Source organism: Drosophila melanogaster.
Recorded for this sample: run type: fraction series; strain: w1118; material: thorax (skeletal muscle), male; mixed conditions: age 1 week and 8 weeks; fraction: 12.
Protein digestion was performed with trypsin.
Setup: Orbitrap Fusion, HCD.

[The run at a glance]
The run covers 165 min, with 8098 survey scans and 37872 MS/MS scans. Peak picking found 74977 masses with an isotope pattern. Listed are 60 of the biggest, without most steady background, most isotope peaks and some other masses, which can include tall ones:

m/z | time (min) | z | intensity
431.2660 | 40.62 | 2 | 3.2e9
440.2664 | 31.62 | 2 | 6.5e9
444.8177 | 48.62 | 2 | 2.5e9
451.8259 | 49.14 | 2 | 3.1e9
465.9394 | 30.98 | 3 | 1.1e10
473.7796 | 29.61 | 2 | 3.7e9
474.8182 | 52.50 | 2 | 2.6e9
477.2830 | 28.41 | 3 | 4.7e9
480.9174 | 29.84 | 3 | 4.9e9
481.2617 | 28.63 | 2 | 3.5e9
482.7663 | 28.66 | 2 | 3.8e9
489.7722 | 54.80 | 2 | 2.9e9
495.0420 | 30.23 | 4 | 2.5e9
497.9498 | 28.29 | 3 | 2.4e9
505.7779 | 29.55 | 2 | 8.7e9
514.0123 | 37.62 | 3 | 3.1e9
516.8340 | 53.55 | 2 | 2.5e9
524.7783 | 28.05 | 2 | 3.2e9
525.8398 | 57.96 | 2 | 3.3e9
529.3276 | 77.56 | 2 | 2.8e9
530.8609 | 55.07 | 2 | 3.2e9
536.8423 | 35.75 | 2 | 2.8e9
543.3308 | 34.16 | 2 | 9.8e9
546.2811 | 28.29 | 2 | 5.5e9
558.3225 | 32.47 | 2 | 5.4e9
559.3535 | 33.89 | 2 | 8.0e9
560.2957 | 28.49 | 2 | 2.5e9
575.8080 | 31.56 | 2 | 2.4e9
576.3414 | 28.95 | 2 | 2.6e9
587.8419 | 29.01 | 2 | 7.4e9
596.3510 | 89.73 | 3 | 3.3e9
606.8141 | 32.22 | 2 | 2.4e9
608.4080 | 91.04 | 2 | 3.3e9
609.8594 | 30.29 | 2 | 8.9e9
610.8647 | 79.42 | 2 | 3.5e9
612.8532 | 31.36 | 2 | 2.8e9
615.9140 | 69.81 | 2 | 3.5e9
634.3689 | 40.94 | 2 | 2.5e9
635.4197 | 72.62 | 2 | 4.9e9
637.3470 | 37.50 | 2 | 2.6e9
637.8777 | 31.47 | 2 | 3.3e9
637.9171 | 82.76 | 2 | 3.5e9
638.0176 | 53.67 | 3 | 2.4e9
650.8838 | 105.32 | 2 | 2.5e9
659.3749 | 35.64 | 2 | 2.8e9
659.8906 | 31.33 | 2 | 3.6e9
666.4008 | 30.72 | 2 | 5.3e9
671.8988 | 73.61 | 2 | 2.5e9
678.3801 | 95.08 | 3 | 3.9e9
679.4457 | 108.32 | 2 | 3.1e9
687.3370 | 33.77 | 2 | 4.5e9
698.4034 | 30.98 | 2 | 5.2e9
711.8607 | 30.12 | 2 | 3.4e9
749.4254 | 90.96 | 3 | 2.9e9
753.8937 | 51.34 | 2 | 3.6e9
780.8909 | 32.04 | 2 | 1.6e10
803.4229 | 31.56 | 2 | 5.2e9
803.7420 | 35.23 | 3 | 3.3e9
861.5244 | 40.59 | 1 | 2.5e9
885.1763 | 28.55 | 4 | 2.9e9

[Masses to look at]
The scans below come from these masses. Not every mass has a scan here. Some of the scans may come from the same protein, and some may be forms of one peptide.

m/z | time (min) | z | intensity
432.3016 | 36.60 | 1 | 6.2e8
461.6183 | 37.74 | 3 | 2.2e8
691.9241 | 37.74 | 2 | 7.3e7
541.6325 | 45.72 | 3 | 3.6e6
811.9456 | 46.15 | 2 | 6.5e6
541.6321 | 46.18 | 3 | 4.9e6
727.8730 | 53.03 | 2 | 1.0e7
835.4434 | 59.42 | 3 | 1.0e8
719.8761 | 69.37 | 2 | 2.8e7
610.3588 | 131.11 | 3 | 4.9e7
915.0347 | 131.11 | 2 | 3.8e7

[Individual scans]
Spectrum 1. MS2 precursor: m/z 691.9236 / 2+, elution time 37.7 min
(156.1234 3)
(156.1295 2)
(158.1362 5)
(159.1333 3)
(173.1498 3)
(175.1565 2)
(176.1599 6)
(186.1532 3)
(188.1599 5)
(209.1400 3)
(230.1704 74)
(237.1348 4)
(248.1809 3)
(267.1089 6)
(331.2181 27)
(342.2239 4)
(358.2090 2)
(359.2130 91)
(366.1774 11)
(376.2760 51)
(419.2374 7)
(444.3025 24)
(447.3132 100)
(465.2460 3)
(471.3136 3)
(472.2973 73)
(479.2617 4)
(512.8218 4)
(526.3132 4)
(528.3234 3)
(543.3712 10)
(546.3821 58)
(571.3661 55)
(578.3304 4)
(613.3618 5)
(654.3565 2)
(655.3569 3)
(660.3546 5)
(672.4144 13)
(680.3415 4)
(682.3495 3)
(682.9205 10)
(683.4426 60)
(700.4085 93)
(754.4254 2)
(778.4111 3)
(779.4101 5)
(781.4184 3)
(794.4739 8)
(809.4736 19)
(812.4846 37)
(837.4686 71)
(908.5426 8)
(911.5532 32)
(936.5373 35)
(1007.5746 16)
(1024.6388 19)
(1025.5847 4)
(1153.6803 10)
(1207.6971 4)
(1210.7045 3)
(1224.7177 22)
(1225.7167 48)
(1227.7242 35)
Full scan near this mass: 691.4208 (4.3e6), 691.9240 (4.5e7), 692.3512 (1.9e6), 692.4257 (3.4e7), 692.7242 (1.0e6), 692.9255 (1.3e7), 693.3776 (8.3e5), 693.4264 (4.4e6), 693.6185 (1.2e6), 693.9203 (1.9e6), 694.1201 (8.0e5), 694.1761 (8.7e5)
Suggested sequence: [TMT6plex]-EIVEHVAK[TMT6plex], probability 99%
Peak annotations:
y(1)	376.2760
y(2)	447.3132
y(3)	546.3821
y(4)	683.4426
y(4)++	342.2239
y(5)	812.4846
y(6)	911.5532
y(7)	1024.6388
y(7)++	512.8218
b(1)	359.2130
b(2)	472.2973
b(3)	571.3661
b(4)	700.4085
b(5)	837.4686
b(5)++	419.2374
b(6)	936.5373
b(7)	1007.5746
y(5)-H2O	794.4739
a(1)	331.2181
a(2)	444.3025
a(3)	543.3712
a(4)	672.4144
a(5)	809.4736
a(6)	908.5426
parent-H2O++	682.9205
internal HV-CO	209.1400
internal HV	237.1348
internal EH	267.1089
internal VEH	366.1774
internal VEHV	465.2460
internal IVEH	479.2617
cleaved tag	230.1704

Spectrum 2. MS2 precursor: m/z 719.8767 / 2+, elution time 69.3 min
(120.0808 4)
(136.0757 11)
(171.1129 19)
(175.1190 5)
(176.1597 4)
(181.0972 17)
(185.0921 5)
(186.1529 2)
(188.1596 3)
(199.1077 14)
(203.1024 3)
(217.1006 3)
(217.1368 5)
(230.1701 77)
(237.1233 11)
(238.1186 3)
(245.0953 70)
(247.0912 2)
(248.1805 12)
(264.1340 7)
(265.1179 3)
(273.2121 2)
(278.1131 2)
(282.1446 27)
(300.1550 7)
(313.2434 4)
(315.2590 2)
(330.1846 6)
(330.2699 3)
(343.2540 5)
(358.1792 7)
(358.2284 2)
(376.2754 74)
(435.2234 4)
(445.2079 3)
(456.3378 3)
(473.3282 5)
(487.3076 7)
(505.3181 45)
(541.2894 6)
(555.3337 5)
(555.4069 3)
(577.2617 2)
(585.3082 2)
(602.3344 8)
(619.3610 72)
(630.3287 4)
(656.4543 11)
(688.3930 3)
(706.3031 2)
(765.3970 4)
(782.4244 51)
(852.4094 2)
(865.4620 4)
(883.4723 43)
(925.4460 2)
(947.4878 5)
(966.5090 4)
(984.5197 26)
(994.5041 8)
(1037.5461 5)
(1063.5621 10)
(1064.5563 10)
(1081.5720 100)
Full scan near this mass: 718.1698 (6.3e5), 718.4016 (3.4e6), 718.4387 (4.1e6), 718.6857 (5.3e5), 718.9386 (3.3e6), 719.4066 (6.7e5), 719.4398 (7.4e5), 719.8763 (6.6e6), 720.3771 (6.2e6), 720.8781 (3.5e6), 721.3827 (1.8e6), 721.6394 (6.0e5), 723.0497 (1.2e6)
Suggested sequence: [Acetyl]-AMIPTTYNEK[TMT6plex], probability 99%
Peak annotations:
y(1)	376.2754
y(2)	505.3181
y(3)	619.3610
y(4)	782.4244
y(5)	883.4723
y(6)	984.5197
y(7)	1081.5720
y(7)++	541.2894
b(2)	245.0953
b(3)	358.1792
y(2)-H2O	487.3076
y(3)-NH3	602.3344
y(4)-NH3	765.3970
y(5)-H2O	865.4620
y(6)-H2O	966.5090
y(7)-H2O	1063.5621
a(2)	217.1006
a(3)	330.1846
internal PT-CO	171.1129
internal PT-H2O	181.0972
internal TT-H2O	185.0921
internal PT	199.1077
internal TT	203.1024
internal TY-CO	237.1233
internal TY	265.1179
internal YN	278.1131
internal PTT-H2O	282.1446
internal PTT	300.1550
internal PTTYN	577.2617
internal PTTYNE	706.3031
imm(Y)	136.0757
cleaved tag	230.1701
y(7)-H2O 13C	1064.5563

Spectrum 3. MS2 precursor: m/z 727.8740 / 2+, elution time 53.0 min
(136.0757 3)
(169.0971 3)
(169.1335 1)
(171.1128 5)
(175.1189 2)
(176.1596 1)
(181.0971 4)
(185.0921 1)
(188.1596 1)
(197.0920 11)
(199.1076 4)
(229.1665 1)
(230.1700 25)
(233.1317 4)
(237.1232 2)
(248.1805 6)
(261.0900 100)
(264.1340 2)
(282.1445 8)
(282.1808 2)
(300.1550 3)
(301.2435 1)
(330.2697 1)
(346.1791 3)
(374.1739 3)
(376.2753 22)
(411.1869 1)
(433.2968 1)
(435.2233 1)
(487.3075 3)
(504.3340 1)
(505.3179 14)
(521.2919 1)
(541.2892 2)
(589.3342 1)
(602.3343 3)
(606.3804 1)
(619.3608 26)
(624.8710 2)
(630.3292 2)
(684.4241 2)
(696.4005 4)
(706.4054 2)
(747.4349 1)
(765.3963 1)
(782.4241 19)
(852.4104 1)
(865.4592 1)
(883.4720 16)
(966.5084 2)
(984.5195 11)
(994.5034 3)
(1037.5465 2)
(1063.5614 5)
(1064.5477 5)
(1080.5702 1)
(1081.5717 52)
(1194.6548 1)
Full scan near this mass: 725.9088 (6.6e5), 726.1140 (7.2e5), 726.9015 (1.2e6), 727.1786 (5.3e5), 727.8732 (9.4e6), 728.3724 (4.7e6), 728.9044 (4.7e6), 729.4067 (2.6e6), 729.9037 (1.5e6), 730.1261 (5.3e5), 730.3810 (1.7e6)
Compared with scan 2, the neutral mass is about 15.99 Da heavier. The peaks in common include scan 2's y(1), y(2), y(3), y(4), y(5), y(6), y(7) and y(7)++. Shifted by that mass: that scan's b(2) to 261.0900, b(3) to 374.1739.
Suggested sequence: [Acetyl]-AM[Oxidation]IPTTYNEK[TMT6plex], probability 99%
Peak annotations:
y(1)	376.2753
y(2)	505.3179
y(3)	619.3608
y(4)	782.4241
y(5)	883.4720
y(6)	984.5195
y(7)	1081.5717
y(7)++	541.2892
y(8)	1194.6548
b(2)	261.0900
b(3)	374.1739
y(2)-H2O	487.3075
y(3)-NH3	602.3343
y(4)-NH3	765.3963
y(5)-H2O	865.4592
y(6)-H2O	966.5084
y(7)-H2O	1063.5614
y(7)-NH3	1064.5477
b(2)-CH4SO	197.0920
a(3)	346.1791
internal PT-CO	171.1128
internal PT-H2O	181.0971
internal PT	199.1076
internal PTT-H2O	282.1445
internal PTT	300.1550
imm(Y)	136.0757
cleaved tag	230.1700

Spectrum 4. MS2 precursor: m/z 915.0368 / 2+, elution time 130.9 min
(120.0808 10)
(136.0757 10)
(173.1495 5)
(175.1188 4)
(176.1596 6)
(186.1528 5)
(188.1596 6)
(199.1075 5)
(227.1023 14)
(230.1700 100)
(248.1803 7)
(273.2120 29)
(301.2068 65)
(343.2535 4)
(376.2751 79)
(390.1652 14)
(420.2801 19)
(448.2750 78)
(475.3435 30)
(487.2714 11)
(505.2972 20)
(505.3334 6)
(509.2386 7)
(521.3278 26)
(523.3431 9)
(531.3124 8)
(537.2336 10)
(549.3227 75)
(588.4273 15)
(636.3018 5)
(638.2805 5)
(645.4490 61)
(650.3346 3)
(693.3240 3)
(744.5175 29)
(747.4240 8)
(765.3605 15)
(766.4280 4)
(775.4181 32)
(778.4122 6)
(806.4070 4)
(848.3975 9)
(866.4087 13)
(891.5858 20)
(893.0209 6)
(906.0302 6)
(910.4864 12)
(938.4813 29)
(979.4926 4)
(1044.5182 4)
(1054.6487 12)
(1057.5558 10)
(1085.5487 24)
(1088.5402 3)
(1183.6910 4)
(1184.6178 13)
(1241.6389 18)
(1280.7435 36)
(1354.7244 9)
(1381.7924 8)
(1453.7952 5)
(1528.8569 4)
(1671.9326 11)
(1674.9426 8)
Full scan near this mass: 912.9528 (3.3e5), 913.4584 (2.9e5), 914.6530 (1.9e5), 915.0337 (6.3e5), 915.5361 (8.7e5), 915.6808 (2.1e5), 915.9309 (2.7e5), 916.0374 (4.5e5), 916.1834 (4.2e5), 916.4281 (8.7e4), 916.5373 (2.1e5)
Suggested sequence: [TMT6plex]-AFTPEYFVGLVK[TMT6plex], probability 99%
Peak annotations:
y(1)	376.2751
y(2)	475.3435
y(3)	588.4273
y(4)	645.4490
y(5)	744.5175
y(6)	891.5858
y(7)	1054.6487
y(8)	1183.6910
y(9)	1280.7435
y(10)	1381.7924
y(11)	1528.8569
b(1)	301.2068
b(2)	448.2750
b(3)	549.3227
b(5)	775.4181
b(6)	938.4813
b(7)	1085.5487
b(8)	1184.6178
b(9)	1241.6389
b(10)	1354.7244
b(11)	1453.7952
b(3)-H2O	531.3124
a(1)	273.2120
a(2)	420.2801
a(3)	521.3278
a(5)	747.4240
a(6)	910.4864
a(7)	1057.5558
parent-H2O++	906.0302
internal TP	199.1075
internal PE	227.1023
internal PEY	390.1652
internal PEYF	537.2336
internal PEYFV	636.3018
internal PEYFVG	693.3240
imm(F)	120.0808
imm(Y)	136.0757
cleaved tag	230.1700

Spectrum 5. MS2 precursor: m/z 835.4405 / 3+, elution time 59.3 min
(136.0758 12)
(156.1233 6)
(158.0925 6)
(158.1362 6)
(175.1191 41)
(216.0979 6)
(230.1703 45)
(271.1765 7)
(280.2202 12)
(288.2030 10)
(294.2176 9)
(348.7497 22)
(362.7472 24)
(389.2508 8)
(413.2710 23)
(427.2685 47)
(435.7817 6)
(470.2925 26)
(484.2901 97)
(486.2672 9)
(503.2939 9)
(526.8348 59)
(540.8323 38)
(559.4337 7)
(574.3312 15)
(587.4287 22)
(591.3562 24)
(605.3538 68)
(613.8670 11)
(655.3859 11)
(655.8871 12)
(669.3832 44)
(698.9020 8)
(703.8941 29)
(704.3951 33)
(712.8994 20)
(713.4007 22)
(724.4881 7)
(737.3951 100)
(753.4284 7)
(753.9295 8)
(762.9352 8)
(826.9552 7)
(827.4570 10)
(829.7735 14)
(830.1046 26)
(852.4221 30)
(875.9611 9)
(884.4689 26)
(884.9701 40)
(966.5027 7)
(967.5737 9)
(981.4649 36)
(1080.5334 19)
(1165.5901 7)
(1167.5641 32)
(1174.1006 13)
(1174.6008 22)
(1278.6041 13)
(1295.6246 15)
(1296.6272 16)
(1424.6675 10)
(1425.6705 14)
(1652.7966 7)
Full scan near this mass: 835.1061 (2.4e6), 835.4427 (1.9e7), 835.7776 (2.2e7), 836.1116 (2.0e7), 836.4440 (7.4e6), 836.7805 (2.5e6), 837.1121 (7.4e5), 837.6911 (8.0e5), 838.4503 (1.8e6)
Suggested sequence: [TMT6plex]-K[TMT6plex]HENLEQSVEDYANTIR, probability 99%
Peak annotations:
y(1)	175.1191
y(2)	288.2030
y(3)	389.2508
y(4)	503.2939
y(5)	574.3312
y(6)	737.3951
y(7)	852.4221
y(8)	981.4649
y(9)	1080.5334
y(10)	1167.5641
y(11)	1295.6246
y(12)	1424.6675
b(1)	587.4287
b(1)++	294.2176
b(2)	724.4881
b(2)++	362.7472
b(3)++	427.2685
b(4)	967.5737
b(4)++	484.2901
b(5)++	540.8323
b(6)++	605.3538
b(7)++	669.3832
b(8)++	712.8994
b(10)++	826.9552
b(11)++	884.4689
y(1)-NH3	158.0925
y(2)-NH3	271.1765
y(4)-NH3	486.2672
y(11)-NH3	1278.6041
b(8)-H2O++	703.8941
b(9)-H2O++	753.4284
b(11)-NH3++	875.9611
a(1)	559.4337
parent-NH3+++	829.7735
internal QS	216.0979
imm(Y)	136.0758
cleaved tag	230.1703
b(8)-H2O++ 13C	704.3951
b(8)++ 13C	713.4007
b(9)-H2O++ 13C	753.9295
b(10)++ 13C	827.4570
parent-NH3+++ 13C	830.1046
b(11)++ 13C	884.9701
y(11) 13C	1296.6272
y(12) 13C	1425.6705

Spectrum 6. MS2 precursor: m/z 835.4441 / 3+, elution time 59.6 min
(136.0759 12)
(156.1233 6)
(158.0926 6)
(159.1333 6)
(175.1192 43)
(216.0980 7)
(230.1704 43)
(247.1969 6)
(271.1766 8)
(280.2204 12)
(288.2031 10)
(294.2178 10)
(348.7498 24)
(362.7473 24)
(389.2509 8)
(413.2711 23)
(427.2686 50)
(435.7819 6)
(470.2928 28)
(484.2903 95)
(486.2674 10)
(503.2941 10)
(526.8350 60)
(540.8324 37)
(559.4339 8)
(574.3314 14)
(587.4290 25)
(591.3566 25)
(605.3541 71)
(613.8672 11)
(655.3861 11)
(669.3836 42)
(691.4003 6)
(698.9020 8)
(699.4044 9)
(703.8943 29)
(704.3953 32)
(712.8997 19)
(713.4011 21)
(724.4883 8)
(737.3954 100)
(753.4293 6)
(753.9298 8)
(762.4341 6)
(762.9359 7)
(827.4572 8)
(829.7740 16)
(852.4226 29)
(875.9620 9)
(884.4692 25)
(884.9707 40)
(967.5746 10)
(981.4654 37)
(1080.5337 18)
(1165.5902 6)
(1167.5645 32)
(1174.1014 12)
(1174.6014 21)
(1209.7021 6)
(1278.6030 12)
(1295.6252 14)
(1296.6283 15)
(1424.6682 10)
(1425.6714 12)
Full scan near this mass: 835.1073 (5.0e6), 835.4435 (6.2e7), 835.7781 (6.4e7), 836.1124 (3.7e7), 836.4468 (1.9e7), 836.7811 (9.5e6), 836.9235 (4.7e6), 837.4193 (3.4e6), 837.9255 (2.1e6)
The same precursor as scan 5 and at about the same time. The peaks in common include that scan's y(5), y(6), y(7), y(8), y(9), y(10), y(11) and y(12).
Suggested sequence: [TMT6plex]-K[TMT6plex]HENLEQSVEDYANTIR, probability 99%
Peak annotations:
y(1)	175.1192
y(2)	288.2031
y(3)	389.2509
y(4)	503.2941
y(5)	574.3314
y(6)	737.3954
y(7)	852.4226
y(8)	981.4654
y(9)	1080.5337
y(10)	1167.5645
y(11)	1295.6252
y(12)	1424.6682
b(1)	587.4290
b(1)++	294.2178
b(2)	724.4883
b(2)++	362.7473
b(3)++	427.2686
b(4)	967.5746
b(4)++	484.2903
b(5)++	540.8324
b(6)	1209.7021
b(6)++	605.3541
b(7)++	669.3836
b(8)++	712.8997
b(9)++	762.4341
b(11)++	884.4692
y(1)-NH3	158.0926
y(2)-NH3	271.1766
y(4)-NH3	486.2674
y(11)-NH3	1278.6030
b(8)-H2O++	703.8943
b(9)-H2O++	753.4293
b(11)-NH3++	875.9620
a(1)	559.4339
parent-NH3+++	829.7740
internal QS	216.0980
imm(Y)	136.0759
cleaved tag	230.1704
b(8)-H2O++ 13C	704.3953
b(8)++ 13C	713.4011
b(9)-H2O++ 13C	753.9298
b(9)++ 13C	762.9359
b(11)++ 13C	884.9707
y(11) 13C	1296.6283
y(12) 13C	1425.6714

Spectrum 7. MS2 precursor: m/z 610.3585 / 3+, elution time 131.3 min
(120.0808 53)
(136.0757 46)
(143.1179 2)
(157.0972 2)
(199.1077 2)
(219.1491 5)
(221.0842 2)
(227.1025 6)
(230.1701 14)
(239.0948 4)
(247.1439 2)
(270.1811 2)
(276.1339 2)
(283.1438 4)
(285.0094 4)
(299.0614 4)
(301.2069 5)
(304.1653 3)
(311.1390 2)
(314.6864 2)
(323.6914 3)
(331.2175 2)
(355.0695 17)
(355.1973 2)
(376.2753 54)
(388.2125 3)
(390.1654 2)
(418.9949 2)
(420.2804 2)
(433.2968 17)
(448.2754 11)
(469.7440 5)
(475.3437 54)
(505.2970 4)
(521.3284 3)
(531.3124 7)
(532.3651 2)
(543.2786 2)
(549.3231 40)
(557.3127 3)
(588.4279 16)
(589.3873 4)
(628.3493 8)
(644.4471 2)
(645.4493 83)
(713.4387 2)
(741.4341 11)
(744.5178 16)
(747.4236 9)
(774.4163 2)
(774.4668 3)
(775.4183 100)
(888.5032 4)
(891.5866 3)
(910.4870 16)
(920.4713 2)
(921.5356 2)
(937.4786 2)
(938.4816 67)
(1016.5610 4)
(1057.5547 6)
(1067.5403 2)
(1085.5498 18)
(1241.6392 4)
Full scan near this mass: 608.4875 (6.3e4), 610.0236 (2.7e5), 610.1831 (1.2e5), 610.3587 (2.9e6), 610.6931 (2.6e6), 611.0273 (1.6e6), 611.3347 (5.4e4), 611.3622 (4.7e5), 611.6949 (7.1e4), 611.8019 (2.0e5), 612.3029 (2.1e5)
The same neutral mass as scan 4, in a different charge state and at about the same time. Recurring here: scan 4's b(7), b(9), y(1), y(2), y(3), y(4), y(5) and y(6).
Suggested sequence: [TMT6plex]-AFTPEYFVGLVK[TMT6plex], probability 99%
Peak annotations:
y(1)	376.2753
y(2)	475.3437
y(3)	588.4279
y(4)	645.4493
y(5)	744.5178
y(6)	891.5866
b(1)	301.2069
b(2)	448.2754
b(3)	549.3231
b(5)	775.4183
b(6)	938.4816
b(7)	1085.5498
b(9)	1241.6392
b(3)-H2O	531.3124
b(6)-H2O	920.4713
b(7)-H2O	1067.5403
a(2)	420.2804
a(3)	521.3284
a(5)	747.4236
a(6)	910.4870
a(7)	1057.5547
internal VG	157.0972
internal TP	199.1077
internal FV-CO	219.1491
internal PE	227.1025
internal FV	247.1439
internal VGL	270.1811
internal YF-CO	283.1438
internal FVG	304.1653
internal YF	311.1390
internal PEY	390.1654
imm(F)	120.0808
imm(Y)	136.0757
cleaved tag	230.1701

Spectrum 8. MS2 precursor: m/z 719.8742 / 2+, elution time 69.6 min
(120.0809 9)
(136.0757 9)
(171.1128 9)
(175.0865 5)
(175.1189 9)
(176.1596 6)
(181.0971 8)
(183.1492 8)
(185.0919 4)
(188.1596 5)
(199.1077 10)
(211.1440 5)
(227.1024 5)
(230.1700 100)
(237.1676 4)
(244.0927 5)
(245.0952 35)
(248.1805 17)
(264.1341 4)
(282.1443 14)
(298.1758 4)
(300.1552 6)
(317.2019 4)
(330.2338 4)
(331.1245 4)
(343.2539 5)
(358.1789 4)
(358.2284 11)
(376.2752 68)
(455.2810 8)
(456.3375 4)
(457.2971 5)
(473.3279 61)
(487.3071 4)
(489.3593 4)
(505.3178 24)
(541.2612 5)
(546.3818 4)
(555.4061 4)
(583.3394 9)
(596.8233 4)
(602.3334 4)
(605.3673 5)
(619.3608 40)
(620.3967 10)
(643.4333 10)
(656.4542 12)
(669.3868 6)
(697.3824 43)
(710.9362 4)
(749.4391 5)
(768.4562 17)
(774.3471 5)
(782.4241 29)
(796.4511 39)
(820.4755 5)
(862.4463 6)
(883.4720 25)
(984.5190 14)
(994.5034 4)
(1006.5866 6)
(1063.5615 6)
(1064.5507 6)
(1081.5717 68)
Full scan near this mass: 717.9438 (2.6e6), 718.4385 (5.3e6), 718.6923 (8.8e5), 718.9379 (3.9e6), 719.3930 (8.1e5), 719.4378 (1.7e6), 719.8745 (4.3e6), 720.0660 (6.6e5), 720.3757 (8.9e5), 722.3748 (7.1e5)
The same precursor as scan 2 and at about the same time. Shared peaks include scan 2's b(3), y(1), y(2), y(3), y(4), y(5), y(6) and y(7).
Suggested sequence: [Acetyl]-AMIPTTYNEK[TMT6plex], probability 99%
Peak annotations:
y(1)	376.2752
y(2)	505.3178
y(3)	619.3608
y(4)	782.4241
y(5)	883.4720
y(6)	984.5190
y(7)	1081.5717
b(2)	245.0952
b(3)	358.1789
y(2)-H2O	487.3071
y(3)-NH3	602.3334
y(7)-H2O	1063.5615
y(7)-NH3	1064.5507
internal PTT-H2O	282.1443
internal PTT	300.1552
imm(Y)	136.0757
cleaved tag	230.1700

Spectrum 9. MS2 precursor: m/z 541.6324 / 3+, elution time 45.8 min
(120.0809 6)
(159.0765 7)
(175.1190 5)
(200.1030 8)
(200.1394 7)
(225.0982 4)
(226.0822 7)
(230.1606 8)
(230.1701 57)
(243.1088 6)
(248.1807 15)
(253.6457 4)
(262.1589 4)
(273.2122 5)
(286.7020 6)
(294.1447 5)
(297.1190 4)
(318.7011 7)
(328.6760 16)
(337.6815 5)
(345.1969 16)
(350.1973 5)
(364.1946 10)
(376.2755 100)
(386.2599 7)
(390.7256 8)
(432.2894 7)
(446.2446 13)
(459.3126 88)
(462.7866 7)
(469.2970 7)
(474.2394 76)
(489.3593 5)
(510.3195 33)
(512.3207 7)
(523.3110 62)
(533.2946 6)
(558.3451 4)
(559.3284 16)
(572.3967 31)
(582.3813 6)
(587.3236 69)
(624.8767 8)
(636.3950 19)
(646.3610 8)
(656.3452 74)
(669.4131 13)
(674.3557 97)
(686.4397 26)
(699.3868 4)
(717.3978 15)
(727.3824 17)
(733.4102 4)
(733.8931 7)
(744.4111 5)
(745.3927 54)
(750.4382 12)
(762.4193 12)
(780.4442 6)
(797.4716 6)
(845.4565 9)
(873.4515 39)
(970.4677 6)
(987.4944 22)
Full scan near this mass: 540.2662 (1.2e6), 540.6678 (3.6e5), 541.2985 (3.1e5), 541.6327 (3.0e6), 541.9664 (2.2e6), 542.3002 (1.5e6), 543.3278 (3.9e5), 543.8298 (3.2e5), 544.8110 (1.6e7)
Suggested sequence: [TMT6plex]-DEISAQNLM[Oxidation]K[TMT6plex], probability 99%
Peak annotations:
y(1)	376.2755
y(2)	523.3110
y(2)++	262.1589
y(3)	636.3950
y(3)++	318.7011
y(4)	750.4382
b(1)	345.1969
b(2)	474.2394
b(3)	587.3236
b(4)	674.3557
b(5)	745.3927
b(6)	873.4515
b(7)	987.4944
y(2)-CH4SO	459.3126
y(2)-CH4SO++	230.1606
y(2)-NH3++	253.6457
y(3)-CH4SO	572.3967
y(3)-CH4SO++	286.7020
y(4)-CH4SO	686.4397
y(4)-NH3	733.4102
b(4)-H2O	656.3452
b(5)-H2O	727.3824
b(7)-NH3	970.4677
a(2)	446.2446
a(3)	559.3284
a(4)	646.3610
a(5)	717.3978
a(6)	845.4565
internal SA	159.0765
internal AQ	200.1030
internal QN	243.1088
cleaved tag	230.1701

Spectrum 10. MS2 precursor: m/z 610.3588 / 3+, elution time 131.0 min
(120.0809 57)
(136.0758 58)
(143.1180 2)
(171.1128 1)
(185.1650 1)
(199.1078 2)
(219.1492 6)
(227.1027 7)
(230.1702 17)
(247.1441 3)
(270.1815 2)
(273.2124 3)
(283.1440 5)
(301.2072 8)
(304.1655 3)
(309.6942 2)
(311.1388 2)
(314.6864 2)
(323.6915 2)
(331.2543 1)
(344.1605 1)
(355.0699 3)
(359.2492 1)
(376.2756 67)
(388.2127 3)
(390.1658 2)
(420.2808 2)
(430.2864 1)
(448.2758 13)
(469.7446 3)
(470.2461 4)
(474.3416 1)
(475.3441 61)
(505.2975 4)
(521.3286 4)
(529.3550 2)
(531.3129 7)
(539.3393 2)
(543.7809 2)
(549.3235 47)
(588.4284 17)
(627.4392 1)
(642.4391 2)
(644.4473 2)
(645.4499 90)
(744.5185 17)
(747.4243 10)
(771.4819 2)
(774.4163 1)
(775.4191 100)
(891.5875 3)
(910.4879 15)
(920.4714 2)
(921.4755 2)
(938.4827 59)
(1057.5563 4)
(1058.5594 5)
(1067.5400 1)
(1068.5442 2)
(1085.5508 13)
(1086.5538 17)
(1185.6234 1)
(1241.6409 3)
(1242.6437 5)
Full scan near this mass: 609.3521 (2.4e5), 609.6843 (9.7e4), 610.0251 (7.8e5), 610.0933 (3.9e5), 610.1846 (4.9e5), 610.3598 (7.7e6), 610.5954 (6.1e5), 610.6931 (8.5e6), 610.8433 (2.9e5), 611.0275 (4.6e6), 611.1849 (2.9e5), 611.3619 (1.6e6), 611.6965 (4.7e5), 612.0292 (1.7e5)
The same precursor as scan 7 and at about the same time. Shared peaks include that scan's b(7), b(9), y(1), y(2), y(3), y(4), y(5) and y(6).
Suggested sequence: [TMT6plex]-AFTPEYFVGLVK[TMT6plex], probability 99%
Peak annotations:
y(1)	376.2756
y(2)	475.3441
y(3)	588.4284
y(4)	645.4499
y(5)	744.5185
y(6)	891.5875
b(1)	301.2072
b(2)	448.2758
b(3)	549.3235
b(5)	775.4191
b(6)	938.4827
b(7)	1085.5508
b(9)	1241.6409
y(1)-NH3	359.2492
y(4)-H2O	627.4392
b(3)-H2O	531.3129
b(6)-H2O	920.4714
b(7)-H2O	1067.5400
a(1)	273.2124
a(2)	420.2808
a(3)	521.3286
a(5)	747.4243
a(6)	910.4879
a(7)	1057.5563
internal GL-CO	143.1180
internal GL	171.1128
internal TP	199.1078
internal FV-CO	219.1492
internal PE	227.1027
internal FV	247.1441
internal VGL	270.1815
internal YF-CO	283.1440
internal FVG	304.1655
internal YF	311.1388
internal PEY	390.1658
imm(F)	120.0809
imm(Y)	136.0758
cleaved tag	230.1702
b(6)-H2O 13C	921.4755
a(7) 13C	1058.5594
b(7) 13C	1086.5538

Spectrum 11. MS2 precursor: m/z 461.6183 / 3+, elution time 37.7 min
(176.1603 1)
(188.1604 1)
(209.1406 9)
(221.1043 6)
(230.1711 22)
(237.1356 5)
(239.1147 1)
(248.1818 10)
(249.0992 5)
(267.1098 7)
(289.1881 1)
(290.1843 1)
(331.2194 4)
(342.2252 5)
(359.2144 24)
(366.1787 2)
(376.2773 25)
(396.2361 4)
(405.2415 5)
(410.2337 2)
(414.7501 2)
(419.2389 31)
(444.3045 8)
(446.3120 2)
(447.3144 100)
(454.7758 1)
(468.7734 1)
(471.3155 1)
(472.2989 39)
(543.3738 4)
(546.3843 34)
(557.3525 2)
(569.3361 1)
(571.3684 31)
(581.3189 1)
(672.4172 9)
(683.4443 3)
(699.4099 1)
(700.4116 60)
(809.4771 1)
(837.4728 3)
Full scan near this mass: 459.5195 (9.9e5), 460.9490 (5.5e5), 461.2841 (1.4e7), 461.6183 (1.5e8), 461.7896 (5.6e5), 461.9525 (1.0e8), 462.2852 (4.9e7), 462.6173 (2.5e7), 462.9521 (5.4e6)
The same neutral mass as scan 1, in a different charge state and at about the same time. Shared peaks include that scan's b(4), b(5), b(5)++, y(1), y(2), y(3), y(4) and y(4)++.
Suggested sequence: [TMT6plex]-EIVEHVAK[TMT6plex], probability 99%
Peak annotations:
y(1)	376.2773
y(2)	447.3144
y(3)	546.3843
y(4)	683.4443
y(4)++	342.2252
b(1)	359.2144
b(2)	472.2989
b(3)	571.3684
b(4)	700.4116
b(5)	837.4728
b(5)++	419.2389
b(6)++	468.7734
b(5)-H2O++	410.2337
a(1)	331.2194
a(2)	444.3045
a(3)	543.3738
a(4)	672.4172
a(5)	809.4771
internal HV-CO	209.1406
internal HV	237.1356
internal EH-CO	239.1147
internal EH-H2O	249.0992
internal EH	267.1098
internal VEH	366.1787
cleaved tag	230.1711

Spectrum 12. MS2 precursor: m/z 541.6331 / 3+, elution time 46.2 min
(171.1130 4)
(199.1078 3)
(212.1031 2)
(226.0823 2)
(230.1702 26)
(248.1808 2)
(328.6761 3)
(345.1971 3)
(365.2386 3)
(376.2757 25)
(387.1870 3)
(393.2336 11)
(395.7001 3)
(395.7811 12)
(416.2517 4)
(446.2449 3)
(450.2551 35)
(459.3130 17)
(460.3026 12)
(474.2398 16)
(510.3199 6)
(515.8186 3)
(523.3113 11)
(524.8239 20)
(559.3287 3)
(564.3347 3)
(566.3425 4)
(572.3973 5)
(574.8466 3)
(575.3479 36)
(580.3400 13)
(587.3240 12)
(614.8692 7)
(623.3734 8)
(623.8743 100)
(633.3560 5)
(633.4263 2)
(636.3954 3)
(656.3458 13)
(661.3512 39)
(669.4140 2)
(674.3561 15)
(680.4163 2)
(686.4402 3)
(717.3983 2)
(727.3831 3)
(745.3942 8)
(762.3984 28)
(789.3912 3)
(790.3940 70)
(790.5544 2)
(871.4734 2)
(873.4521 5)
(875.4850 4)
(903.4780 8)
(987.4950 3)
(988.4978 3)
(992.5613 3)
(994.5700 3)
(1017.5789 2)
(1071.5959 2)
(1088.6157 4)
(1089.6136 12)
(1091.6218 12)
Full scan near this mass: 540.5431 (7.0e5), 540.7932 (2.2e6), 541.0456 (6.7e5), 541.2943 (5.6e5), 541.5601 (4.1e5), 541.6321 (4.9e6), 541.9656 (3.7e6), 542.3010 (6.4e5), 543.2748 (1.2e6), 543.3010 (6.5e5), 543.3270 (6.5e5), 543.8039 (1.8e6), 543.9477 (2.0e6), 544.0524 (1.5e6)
The same precursor as scan 9 and at about the same time. Shared peaks include that scan's b(3), b(4), b(5), b(6), b(7), y(1), y(2) and y(3).
Suggested sequence: [TMT6plex]-DEISAQNLM[Oxidation]K[TMT6plex], probability 99%
Peak annotations:
y(1)	376.2757
y(2)	523.3113
y(3)	636.3954
b(1)	345.1971
b(2)	474.2398
b(3)	587.3240
b(4)	674.3561
b(5)	745.3942
b(6)	873.4521
b(7)	987.4950
y(2)-CH4SO	459.3130
y(3)-CH4SO	572.3973
y(4)-CH4SO	686.4402
b(4)-H2O	656.3458
b(5)-H2O	727.3831
a(2)	446.2449
a(3)	559.3287
a(5)	717.3983
cleaved tag	230.1702
b(7) 13C	988.4978

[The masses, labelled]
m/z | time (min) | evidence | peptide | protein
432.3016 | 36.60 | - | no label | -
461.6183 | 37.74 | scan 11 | [TMT6plex]-EIVEHVAK[TMT6plex] | MIP06114p (C1C3H7)
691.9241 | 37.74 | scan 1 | [TMT6plex]-EIVEHVAK[TMT6plex] | MIP06114p (C1C3H7)
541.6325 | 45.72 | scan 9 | [TMT6plex]-DEISAQNLM[Oxidation]K[TMT6plex] | beta-Spec
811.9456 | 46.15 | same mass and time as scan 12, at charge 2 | [TMT6plex]-DEISAQNLM[Oxidation]K[TMT6plex] | beta-Spec
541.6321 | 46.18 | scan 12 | [TMT6plex]-DEISAQNLM[Oxidation]K[TMT6plex] | beta-Spec
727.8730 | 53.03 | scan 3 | [Acetyl]-AM[Oxidation]IPTTYNEK[TMT6plex] | MIP06114p (C1C3H7)
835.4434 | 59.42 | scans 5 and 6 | [TMT6plex]-K[TMT6plex]HENLEQSVEDYANTIR | beta-Spec
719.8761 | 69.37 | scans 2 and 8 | [Acetyl]-AMIPTTYNEK[TMT6plex] | MIP06114p (C1C3H7)
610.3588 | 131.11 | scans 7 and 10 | [TMT6plex]-AFTPEYFVGLVK[TMT6plex] | MIP06114p (C1C3H7)
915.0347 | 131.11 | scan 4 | [TMT6plex]-AFTPEYFVGLVK[TMT6plex] | MIP06114p (C1C3H7)

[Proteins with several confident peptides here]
- Scans 1, 2, 3, 4, 7, 8, 10 and 11: 3 peptides of MIP06114p (CG8834-RA, C1C3H7). These scans cover residues 19-28, 274-285 and 501-508 of its 552 residues.
- Scans 5, 6, 9 and 12: 2 peptides of Spectrin beta chain (beta-Spec, Q00963). These scans cover residues 1624-1650 of its 2291 residues.